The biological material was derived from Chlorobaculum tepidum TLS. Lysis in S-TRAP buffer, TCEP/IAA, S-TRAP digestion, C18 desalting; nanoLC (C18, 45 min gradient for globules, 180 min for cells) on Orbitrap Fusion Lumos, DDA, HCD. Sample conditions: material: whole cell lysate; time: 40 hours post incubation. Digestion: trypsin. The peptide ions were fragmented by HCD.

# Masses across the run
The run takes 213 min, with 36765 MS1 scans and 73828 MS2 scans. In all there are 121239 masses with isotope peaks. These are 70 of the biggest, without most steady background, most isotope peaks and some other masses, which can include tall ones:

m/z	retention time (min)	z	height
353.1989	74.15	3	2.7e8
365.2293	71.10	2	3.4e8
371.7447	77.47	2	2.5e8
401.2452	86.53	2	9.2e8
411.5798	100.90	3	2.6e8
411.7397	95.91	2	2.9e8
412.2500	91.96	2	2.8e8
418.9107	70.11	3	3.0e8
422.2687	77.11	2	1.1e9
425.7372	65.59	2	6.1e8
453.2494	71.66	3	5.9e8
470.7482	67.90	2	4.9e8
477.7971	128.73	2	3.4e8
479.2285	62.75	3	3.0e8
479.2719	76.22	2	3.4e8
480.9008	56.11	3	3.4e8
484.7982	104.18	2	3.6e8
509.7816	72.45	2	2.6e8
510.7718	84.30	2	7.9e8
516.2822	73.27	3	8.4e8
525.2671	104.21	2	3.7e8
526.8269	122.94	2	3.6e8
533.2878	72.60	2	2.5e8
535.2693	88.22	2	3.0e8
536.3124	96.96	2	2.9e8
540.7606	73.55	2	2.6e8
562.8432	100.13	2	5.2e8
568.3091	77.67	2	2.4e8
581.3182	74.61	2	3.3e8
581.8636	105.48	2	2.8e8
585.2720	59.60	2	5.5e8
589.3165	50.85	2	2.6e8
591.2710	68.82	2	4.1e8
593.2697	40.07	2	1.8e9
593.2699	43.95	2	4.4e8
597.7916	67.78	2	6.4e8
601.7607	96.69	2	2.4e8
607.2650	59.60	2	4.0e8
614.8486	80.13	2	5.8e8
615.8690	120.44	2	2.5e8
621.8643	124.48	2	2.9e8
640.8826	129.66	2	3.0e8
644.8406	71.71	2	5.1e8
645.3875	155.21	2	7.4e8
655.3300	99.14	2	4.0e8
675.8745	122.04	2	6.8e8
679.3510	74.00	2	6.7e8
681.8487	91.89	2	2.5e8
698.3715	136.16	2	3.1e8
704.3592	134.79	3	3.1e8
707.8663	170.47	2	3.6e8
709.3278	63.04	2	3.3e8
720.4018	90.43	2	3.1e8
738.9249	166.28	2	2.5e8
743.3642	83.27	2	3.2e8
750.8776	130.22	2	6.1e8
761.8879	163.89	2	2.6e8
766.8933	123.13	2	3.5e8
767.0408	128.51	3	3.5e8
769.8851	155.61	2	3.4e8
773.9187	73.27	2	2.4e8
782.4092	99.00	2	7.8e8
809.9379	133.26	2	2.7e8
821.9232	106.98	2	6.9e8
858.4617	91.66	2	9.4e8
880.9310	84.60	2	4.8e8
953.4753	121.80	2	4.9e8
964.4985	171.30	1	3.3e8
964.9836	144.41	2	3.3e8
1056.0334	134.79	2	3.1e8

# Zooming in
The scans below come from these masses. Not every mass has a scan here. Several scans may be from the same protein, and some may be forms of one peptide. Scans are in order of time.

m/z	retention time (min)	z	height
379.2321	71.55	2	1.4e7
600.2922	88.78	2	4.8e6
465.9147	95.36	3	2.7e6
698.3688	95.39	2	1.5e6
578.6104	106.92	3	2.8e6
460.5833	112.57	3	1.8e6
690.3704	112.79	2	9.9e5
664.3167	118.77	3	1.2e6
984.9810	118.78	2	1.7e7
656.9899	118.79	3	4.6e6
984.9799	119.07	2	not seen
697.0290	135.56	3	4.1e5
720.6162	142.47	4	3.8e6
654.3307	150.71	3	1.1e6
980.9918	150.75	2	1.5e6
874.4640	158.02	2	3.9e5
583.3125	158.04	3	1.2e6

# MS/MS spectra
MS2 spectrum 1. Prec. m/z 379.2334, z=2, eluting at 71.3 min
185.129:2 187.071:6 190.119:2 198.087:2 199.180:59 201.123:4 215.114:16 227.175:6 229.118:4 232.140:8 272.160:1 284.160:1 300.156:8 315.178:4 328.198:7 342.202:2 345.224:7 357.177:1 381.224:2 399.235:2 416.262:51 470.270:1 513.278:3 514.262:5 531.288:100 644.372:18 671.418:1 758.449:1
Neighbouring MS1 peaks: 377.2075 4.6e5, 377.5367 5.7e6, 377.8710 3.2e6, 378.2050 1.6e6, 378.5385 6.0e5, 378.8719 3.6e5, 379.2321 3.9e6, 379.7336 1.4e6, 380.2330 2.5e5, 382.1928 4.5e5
Peak assignments:
- 531.288: y5+
- 199.180: a2+
- 416.262: y4+
- 644.372: y6+
- 215.114: y2-NH3+
- 300.156: int. IDA
- 232.140: y2+
- 328.198: y3-NH3+
- 345.224: y3+
- 187.071: int. DA
- 227.175: b2+
- 514.262: y5-NH3+
- 201.123: int. ID-CO
- 229.118: int. ID
- 513.278: y5-H2O+
- 342.202: b3+
- 399.235: y4-NH3+
- 185.129: int. AI
- 357.177: int. DAIG
Peptide: LIDAIGR - 0.99
From: Uncharacterized protein (CT1482, Q8KCE0)

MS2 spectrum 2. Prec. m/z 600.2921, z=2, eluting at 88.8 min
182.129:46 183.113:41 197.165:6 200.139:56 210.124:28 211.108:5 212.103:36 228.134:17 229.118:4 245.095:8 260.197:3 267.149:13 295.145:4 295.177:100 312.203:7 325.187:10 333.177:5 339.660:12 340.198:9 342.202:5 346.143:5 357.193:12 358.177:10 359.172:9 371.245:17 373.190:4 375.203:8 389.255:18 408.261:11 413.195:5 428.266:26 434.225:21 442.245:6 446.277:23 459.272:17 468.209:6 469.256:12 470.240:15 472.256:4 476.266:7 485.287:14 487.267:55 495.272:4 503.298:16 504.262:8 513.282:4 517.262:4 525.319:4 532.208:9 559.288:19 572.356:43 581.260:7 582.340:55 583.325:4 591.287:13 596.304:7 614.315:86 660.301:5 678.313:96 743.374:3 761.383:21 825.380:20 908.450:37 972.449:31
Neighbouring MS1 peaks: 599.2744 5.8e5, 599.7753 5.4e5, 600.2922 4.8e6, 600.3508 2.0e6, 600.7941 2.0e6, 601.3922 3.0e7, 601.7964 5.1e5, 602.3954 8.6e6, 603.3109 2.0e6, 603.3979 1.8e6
Peak assignments:
- 678.313: y6+
- 614.315: y6-CH4SO+
- 200.139: a2+
- 908.450: y8-CH4SO+
- 972.449: y8+
- 210.124: b2-H2O+
- 434.225: y4+
- 761.383: y7-CH4SO+
- 825.380: y7+
- 228.134: b2+
- 591.287: prec-H2O++
- 357.193: b3-H2O+
- 339.660: y6++
- 358.177: b3-NH3+
- 532.208: int. PM[Oxidation]TGE
- 375.203: b3+
- 504.262: b4-H2O+
- 581.260: y5+
- 660.301: y6-H2O+
- 333.177: y3+
- 211.108: b2-NH3+
- 346.143: int. PM[Oxidation]T
- 413.195: y7++
- 517.262: y5-CH4SO+
Peptide: QVFFPM[Oxidation]TGEK - 0.99
From: site-specific DNA-methyltransferase (adenine-specific) (CT1729, Q8KBQ5)

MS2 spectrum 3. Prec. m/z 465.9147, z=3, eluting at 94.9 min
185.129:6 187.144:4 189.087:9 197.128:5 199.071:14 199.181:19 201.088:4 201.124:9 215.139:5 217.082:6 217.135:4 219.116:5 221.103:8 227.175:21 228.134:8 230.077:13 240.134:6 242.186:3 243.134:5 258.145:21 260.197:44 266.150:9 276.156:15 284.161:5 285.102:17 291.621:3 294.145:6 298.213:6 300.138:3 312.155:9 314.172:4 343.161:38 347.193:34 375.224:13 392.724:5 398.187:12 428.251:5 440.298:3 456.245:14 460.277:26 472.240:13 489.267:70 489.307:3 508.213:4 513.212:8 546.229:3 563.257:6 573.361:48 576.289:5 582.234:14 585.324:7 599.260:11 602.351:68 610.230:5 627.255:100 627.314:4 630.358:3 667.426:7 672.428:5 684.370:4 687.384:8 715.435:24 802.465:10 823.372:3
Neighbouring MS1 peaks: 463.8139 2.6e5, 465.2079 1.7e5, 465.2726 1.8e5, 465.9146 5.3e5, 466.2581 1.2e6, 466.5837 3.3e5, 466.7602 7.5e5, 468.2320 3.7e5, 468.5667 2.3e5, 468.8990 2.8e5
Peak assignments:
- 627.255: b5+
- 573.361: y5+
- 343.161: int. LDN
- 347.193: y3+
- 460.277: y4+
- 258.145: y2-H2O+
- 285.102: b2+
- 276.156: y2+
- 398.187: b3+
- 599.260: a5+
- 513.212: b4+
- 221.103: b2-CH4SO+
- 563.257: b5-CH4SO+
- 298.213: int. ILA
- 672.428: y6+
- 610.230: b5-NH3+
- 314.172: int. LAE
- 823.372: b7+
Peptide: M[Oxidation]HLDNPVILAEK - 0.99
From: Uncharacterized protein (CT1482, Q8KCE0)
Apparently also in the isolation window: ESLLNDIK [z=2] - b2+ 217.082, y2+ 260.197, y3+ 375.224, y4+ 489.267, y5+ 602.351, y6+ 715.435, y7+ 802.465

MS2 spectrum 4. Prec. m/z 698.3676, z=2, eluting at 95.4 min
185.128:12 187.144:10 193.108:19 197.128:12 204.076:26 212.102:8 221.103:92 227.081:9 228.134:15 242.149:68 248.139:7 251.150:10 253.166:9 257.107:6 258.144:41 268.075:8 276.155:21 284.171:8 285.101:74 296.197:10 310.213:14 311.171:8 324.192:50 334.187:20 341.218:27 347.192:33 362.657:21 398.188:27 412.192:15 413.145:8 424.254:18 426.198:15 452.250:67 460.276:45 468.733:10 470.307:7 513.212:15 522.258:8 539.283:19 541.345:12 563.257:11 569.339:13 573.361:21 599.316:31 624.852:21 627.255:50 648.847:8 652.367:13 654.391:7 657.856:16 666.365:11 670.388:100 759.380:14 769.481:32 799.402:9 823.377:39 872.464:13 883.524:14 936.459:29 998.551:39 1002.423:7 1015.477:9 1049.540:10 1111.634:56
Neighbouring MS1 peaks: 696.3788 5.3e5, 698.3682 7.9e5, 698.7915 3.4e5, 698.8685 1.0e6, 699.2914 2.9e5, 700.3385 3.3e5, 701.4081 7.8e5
The same neutral mass as scan 3, in a different charge state. Shared peaks include scan 3's b3+, b4+, b5+, b7+, y2+, y3+, y4+ and y5+.
Peak assignments:
- 221.103: b2-CH4SO+
- 285.101: b2+
- 1111.634: y10+
- 627.255: b5+
- 460.276: y4+
- 258.144: y2-H2O+
- 998.551: y9+
- 823.377: b7+
- 347.192: y3+
- 769.481: y7+
- 936.459: b8+
- 398.188: b3+
- 624.852: y11++
- 573.361: y5+
- 276.155: y2+
- 362.657: b6++
- 334.187: b3-CH4SO+
- 424.254: int. NPVI
- 513.212: b4+
- 426.198: int. DNPV
- 412.192: b7++
- 759.380: b7-CH4SO+
- 883.524: y8+
- 310.213: int. PVI
- 872.464: b8-CH4SO+
- 185.128: int. LA
- 197.128: int. PV
- 666.365: prec-CH4SO++
- 563.257: b5-CH4SO+
- 468.733: b8++
- 251.150: int. HL
- 1049.540: b9+
- 212.102: int. NP
- 311.171: int. NPV
- 257.107: a2+
Peptide: M[Oxidation]HLDNPVILAEK - 0.99
From: Uncharacterized protein (CT1482, Q8KCE0)

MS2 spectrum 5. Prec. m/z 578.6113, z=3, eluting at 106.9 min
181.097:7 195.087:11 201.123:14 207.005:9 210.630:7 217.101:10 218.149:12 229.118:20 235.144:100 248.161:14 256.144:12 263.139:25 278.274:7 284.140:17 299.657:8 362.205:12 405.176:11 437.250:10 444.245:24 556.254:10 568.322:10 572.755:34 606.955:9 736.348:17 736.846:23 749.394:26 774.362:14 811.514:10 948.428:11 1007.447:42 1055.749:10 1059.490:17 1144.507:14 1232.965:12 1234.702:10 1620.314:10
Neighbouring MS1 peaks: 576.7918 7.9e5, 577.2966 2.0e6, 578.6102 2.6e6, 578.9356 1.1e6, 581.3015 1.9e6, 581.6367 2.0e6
Peak assignments:
- 235.144: a2+
- 1007.447: y8+
- 572.755: y9++
- 263.139: b2+
- 736.846: y12++ M+1
- 229.118: int. VE
- 736.348: y12++
- 1144.507: y9+
- 248.161: y2+
- 201.123: int. VE-CO
- 362.205: b3+
- 195.087: int. HG
Peptide: YVVEVHGFDYYNTK - 0.90
From: site-specific DNA-methyltransferase (adenine-specific) (CT1729, Q8KBQ5)

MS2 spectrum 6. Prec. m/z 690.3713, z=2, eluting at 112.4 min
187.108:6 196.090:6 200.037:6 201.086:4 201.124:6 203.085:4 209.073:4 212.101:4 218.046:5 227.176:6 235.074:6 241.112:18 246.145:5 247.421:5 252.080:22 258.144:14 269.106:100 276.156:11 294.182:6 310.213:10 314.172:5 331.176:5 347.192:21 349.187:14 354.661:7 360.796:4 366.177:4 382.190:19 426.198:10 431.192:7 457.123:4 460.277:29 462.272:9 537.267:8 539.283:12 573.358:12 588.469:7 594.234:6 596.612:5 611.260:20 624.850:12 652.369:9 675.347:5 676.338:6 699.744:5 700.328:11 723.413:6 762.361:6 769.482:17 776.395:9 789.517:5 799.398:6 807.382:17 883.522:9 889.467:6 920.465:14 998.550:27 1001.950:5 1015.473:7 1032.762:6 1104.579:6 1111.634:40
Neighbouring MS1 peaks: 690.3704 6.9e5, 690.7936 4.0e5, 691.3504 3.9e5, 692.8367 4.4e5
Compared with scan 4, this peptide measures about 15.99 Da lighter. Recurring here: that scan's y3+, y4+, y5+, y7+, y8+, y9+, y10+ and y11++. Moved by the same mass, divided by the ion's charge: that scan's b2+ to 269.106, b3+ to 382.190, b5+ to 611.260, b6++ to 354.661, b7+ to 807.382.
Peak assignments:
- 269.106: b2+
- 1111.634: y10+
- 460.277: y4+
- 998.550: y9+
- 347.192: y3+
- 611.260: b5+
- 382.190: b3+
- 241.112: a2+
- 769.482: y7+
- 807.382: b7+
- 920.465: b8+
- 258.144: y2-H2O+
- 624.850: y11++
- 573.358: y5+
- 276.156: y2+
- 426.198: int. DNPV
- 310.213: int. PVI
- 883.522: y8+
- 354.661: b6++
- 227.176: int. IL
- 1104.579: b10+
- 594.234: b5-NH3+
- 314.172: int. LAE
- 201.086: int. AE
- 366.177: int. HLD
- 212.101: int. NP
Peptide: MHLDNPVILAEK - 0.99
From: Uncharacterized protein (CT1482, Q8KCE0)
Apparently also in the isolation window: SM[Oxidation]MDTVYNEFK [z=2] - b2+ 235.074, y2+ 294.182, y4+ 537.267, y5+ 700.328, y6+ 799.398, y8+ 1015.473

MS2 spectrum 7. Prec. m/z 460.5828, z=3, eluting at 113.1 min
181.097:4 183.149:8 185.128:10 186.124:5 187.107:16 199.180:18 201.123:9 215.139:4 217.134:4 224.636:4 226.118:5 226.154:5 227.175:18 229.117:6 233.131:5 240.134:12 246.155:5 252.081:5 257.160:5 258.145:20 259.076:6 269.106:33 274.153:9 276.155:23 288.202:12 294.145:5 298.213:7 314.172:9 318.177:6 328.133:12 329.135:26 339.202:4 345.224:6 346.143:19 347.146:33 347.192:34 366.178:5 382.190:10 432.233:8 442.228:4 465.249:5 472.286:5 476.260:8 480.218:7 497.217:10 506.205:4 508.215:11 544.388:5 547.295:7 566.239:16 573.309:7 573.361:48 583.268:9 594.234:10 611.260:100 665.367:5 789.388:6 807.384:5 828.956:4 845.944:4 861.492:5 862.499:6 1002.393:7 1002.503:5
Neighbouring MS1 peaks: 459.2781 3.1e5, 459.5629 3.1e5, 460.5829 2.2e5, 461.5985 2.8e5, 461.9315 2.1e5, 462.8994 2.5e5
The same neutral mass as scan 6, in a different charge state. Shared peaks include that scan's b2+, b3+, b5+, b7+, y2+, y3+ and y5+.
Peak assignments:
- 611.260: b5+
- 573.361: y5+
- 347.192: y3+
- 269.106: b2+
- 276.155: y2+
- 258.145: y2-H2O+
- 346.143: b6-NH3++
- 199.180: int. IL-CO
- 227.175: int. IL
- 497.217: b4+
- 382.190: b3+
- 185.128: int. LA
- 594.234: b5-NH3+
- 201.123: int. LD-CO
- 583.268: a5+
- 314.172: int. LAE
- 480.218: int. HLDN
- 298.213: int. ILA
- 229.117: int. LD
- 807.384: b7+
- 366.178: int. HLD
Peptide: MHLDNPVILAEK - 0.99
From: Uncharacterized protein (CT1482, Q8KCE0)

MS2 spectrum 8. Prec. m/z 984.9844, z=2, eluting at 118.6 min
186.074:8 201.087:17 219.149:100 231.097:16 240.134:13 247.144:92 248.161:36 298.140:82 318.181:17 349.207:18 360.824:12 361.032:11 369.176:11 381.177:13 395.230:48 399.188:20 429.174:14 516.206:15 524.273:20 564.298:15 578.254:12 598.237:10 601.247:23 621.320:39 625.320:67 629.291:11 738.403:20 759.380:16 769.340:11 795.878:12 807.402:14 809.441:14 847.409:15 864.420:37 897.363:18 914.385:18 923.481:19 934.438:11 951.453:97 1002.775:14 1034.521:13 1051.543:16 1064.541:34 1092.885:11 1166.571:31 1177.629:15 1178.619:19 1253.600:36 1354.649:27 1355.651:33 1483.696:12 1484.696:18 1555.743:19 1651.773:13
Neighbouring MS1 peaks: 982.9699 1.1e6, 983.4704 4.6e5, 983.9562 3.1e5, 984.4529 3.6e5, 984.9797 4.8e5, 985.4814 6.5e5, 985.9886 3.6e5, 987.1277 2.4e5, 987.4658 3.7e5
Peak assignments:
- 219.149: a2+
- 247.144: b2+
- 298.140: int. PAE
- 625.320: y5+
- 395.230: y3+
- 248.161: y2+
- 1253.600: y11+
- 1355.651: y12+ M+1
- 1166.571: y10+
- 1354.649: y12+
- 601.247: int. PAETSD
- 399.188: int. PAET
- 738.403: y6+
- 524.273: y4+
- 923.481: y8+
- 1484.696: y13+ M+1
- 318.181: b3+
- 201.087: int. AE
- 231.097: int. ET
- 1051.543: y9+
- 429.174: int. DQNA
- 809.441: y7+
- 1651.773: y15+
- 240.134: int. APA
- 1034.521: y9-NH3+
- 1483.696: y13+
- 369.176: int. APAE
Peptide: VFAPAETSDQNAITEFTK - 0.99
From: Uncharacterized protein (CT1482, Q8KCE0)

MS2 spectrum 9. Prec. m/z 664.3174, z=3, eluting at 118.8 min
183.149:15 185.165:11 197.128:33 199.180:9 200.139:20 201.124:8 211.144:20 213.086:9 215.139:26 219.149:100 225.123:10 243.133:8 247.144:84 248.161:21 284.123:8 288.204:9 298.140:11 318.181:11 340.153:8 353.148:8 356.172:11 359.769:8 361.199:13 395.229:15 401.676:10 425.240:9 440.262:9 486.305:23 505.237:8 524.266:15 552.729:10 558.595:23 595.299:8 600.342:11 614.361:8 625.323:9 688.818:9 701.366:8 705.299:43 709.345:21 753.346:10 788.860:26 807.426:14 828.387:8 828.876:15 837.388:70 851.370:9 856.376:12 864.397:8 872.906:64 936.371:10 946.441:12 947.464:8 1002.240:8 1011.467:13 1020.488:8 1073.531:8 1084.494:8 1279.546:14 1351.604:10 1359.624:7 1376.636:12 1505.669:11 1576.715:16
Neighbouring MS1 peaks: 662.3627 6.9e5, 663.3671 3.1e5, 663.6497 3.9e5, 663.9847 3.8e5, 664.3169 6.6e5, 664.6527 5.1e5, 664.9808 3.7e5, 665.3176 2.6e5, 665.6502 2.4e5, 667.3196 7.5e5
Relative to scan 8, the neutral mass is about 21.98 Da heavier. Shared peaks include scan 8's b2+, b3+, y2+, y3+, y4+ and y5+. Shifted by that mass: that scan's y12+ to 1376.636, y13+ to 1505.669.
Peak assignments:
- 219.149: a2+
- 247.144: b2+
- 837.388: y15++
- 872.906: y16++
- 197.128: int. IT-H2O
- 215.139: int. IT
- 788.860: y14++
- 558.595: y15+++
- 248.161: y2+
- 1576.715: y14+
- 395.229: y3+
- 524.266: y4+
- 828.876: y15-NH3++
- 1376.636: y12+
- 946.441: y17++
- 318.181: b3+
- 1505.669: y13+
- 298.140: int. PAE
- 753.346: y13++
- 688.818: y12++
- 625.323: y5+
- 864.397: y16-NH3++
- 828.387: y15-H2O++
Peptide: VFAPAETSDQNAITEFTK, carrying a sodium ion in place of a proton (+21.982 Da) at an undetermined site - 0.90
From: Uncharacterized protein (CT1482, Q8KCE0)

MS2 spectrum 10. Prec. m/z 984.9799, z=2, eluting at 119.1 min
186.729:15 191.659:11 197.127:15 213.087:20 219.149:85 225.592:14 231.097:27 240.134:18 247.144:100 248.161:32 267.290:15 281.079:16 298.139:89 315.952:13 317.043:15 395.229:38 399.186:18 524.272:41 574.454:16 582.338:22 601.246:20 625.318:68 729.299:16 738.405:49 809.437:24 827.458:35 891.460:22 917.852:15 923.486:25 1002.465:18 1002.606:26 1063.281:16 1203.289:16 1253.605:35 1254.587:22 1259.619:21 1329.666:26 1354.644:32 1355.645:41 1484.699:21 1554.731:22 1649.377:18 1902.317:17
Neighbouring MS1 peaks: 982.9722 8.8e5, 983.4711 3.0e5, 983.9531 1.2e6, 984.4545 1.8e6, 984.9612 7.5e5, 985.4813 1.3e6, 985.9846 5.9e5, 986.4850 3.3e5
Same precursor as scan 8. Recurring here: that scan's y3+, y4+, y5+, y6+, y7+, y8+, y11+ and y12+.
Peak assignments:
- 247.144: b2+
- 298.139: int. PAE
- 219.149: a2+
- 625.318: y5+
- 738.405: y6+
- 524.272: y4+
- 1355.645: y12+ M+1
- 395.229: y3+
- 1253.605: y11+
- 248.161: y2+
- 1354.644: y12+
- 231.097: int. ET
- 923.486: y8+
- 809.437: y7+
- 1554.731: y14+
- 213.087: int. ET-H2O
- 601.246: int. PAETSD
- 399.186: int. PAET
- 240.134: int. APA
Peptide: VFAPAETSDQNAITEFTK - 0.99
From: Uncharacterized protein (CT1482, Q8KCE0)

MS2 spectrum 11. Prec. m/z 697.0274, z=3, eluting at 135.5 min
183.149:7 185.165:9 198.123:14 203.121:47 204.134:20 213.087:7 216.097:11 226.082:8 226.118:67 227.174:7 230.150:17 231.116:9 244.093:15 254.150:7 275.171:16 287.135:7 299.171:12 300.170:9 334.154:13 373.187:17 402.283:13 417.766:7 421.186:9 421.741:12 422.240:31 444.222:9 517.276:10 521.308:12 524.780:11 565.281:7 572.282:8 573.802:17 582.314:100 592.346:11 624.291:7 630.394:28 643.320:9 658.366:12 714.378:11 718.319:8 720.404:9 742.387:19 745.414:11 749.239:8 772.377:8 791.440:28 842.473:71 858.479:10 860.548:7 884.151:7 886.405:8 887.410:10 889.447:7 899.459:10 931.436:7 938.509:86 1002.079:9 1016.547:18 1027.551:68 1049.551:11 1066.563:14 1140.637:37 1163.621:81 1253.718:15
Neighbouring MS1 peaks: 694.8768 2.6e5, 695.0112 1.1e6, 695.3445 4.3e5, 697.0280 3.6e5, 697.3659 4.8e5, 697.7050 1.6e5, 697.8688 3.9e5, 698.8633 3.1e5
Peak assignments:
- 842.473: y7+
- 1027.551: y9+
- 1140.637: y10+
- 630.394: y5+
- 1253.718: y11+
- 402.283: y3+
- 299.171: int. IGQ
- 421.741: y7++
- 745.414: y6+
- 720.404: y12++
- 421.186: int. SFW
- 931.436: b8-H2O+
- 287.135: b3+
Peptide: ATNESFWLIGQPDVEVRK - 0.99
From: site-specific DNA-methyltransferase (adenine-specific) (CT1729, Q8KBQ5)

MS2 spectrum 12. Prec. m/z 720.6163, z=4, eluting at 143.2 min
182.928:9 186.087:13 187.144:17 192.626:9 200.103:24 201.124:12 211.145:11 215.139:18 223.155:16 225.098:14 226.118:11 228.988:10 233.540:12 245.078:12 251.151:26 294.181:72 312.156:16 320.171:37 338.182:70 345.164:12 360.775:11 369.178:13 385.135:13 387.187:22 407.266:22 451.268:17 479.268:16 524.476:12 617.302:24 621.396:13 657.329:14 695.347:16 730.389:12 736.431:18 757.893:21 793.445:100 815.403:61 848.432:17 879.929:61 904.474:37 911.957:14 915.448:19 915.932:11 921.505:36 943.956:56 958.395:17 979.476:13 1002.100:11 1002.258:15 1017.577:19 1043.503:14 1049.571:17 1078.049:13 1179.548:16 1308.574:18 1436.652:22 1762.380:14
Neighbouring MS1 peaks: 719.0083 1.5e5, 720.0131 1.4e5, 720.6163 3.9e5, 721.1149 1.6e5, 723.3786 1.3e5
Peak assignments: none
Peptide: none found
Seems to contain ions of: ISHLSNLTM[Oxidation]RPFTDEAGAQGDTLIFK [z=4] - b2+ 201.124, y2+ 294.181, b3+ 338.182, y3+ 407.266, b4+ 451.268, y5+ 621.396, y7+ 793.445, y8+ 921.505

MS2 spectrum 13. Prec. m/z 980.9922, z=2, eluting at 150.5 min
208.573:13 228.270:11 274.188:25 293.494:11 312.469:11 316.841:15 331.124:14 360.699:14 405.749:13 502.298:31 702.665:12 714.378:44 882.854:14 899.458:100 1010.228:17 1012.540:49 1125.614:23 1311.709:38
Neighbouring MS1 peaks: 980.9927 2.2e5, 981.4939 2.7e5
Relative to scan 11, the neutral mass is about 128.09 Da lighter. Moved by the same mass: scan 11's y3+ to 274.188 (y2+ here), y5+ to 502.298 (y4+ here), y7+ to 714.378 (y6+ here), y9+ to 899.458 (y8+ here), y10+ to 1012.540 (y9+ here).
Peak assignments:
- 899.458: y8+
- 1012.540: y9+
- 714.378: y6+
- 1311.709: y11+
- 502.298: y4+
- 274.188: y2+
- 1125.614: y10+
- 331.124: int. NES
Peptide: ATNESFWLIGQPDVEVR - 0.90
From: site-specific DNA-methyltransferase (adenine-specific) (CT1729, Q8KBQ5)

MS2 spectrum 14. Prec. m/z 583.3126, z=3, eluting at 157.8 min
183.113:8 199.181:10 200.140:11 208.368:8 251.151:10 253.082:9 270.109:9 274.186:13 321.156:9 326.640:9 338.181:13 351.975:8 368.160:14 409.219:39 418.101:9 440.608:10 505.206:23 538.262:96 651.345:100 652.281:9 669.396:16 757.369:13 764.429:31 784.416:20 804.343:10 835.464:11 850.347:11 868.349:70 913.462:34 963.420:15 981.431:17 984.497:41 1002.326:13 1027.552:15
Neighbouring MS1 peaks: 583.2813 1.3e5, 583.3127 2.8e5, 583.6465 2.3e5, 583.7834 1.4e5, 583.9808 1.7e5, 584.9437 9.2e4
Peak assignments:
- 651.345: y5+
- 538.262: y4+
- 984.497: b9+
- 409.219: y3+
- 913.462: b8+
- 764.429: y6+
- 784.416: b7+
- 669.396: b6+
- 338.181: y2+
- 835.464: y7+
- 200.140: a2+
- 321.156: y2-NH3+
Peptide: NLKAEIDEALIEAYR - 0.99
From: site-specific DNA-methyltransferase (adenine-specific) (CT1729, Q8KBQ5)

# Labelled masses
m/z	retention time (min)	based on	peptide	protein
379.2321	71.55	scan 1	LIDAIGR	Uncharacterized protein (Q8KCE0)
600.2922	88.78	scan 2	QVFFPM[Oxidation]TGEK	site-specific DNA-methyltransferase (adenine-specific) (Q8KBQ5)
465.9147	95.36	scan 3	M[Oxidation]HLDNPVILAEK	Uncharacterized protein (Q8KCE0)
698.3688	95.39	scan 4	M[Oxidation]HLDNPVILAEK	Uncharacterized protein (Q8KCE0)
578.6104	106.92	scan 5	YVVEVHGFDYYNTK	site-specific DNA-methyltransferase (adenine-specific) (Q8KBQ5)
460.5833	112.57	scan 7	MHLDNPVILAEK	Uncharacterized protein (Q8KCE0)
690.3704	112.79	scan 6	MHLDNPVILAEK	Uncharacterized protein (Q8KCE0)
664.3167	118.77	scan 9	VFAPAETSDQNAITEFTK, carrying a sodium ion in place of a proton (+21.982 Da) at an undetermined site	Uncharacterized protein (Q8KCE0)
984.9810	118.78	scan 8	VFAPAETSDQNAITEFTK	Uncharacterized protein (Q8KCE0)
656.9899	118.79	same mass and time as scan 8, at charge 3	VFAPAETSDQNAITEFTK	Uncharacterized protein (Q8KCE0)
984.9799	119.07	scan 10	VFAPAETSDQNAITEFTK	Uncharacterized protein (Q8KCE0)
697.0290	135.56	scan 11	ATNESFWLIGQPDVEVRK	site-specific DNA-methyltransferase (adenine-specific) (Q8KBQ5)
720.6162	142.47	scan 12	not assigned	-
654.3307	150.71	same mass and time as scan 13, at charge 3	ATNESFWLIGQPDVEVR	site-specific DNA-methyltransferase (adenine-specific) (Q8KBQ5)
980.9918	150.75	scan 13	ATNESFWLIGQPDVEVR	site-specific DNA-methyltransferase (adenine-specific) (Q8KBQ5)
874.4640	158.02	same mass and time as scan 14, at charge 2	NLKAEIDEALIEAYR	site-specific DNA-methyltransferase (adenine-specific) (Q8KBQ5)
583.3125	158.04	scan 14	NLKAEIDEALIEAYR	site-specific DNA-methyltransferase (adenine-specific) (Q8KBQ5)

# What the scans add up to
- Scans 1, 3, 4, 6, 7, 8, 9 and 10: 3 peptides of Uncharacterized protein (CT1482, Q8KCE0). These scans cover residues 27-33 and 118-147 of its 157 residues.
- Scans 2, 5, 11, 13 and 14: 5 peptides of site-specific DNA-methyltransferase (adenine-specific) (CT1729, Q8KBQ5). These scans cover residues 990-1007, 1013-1026, 1056-1065 and 1074-1088 of its 1122 residues.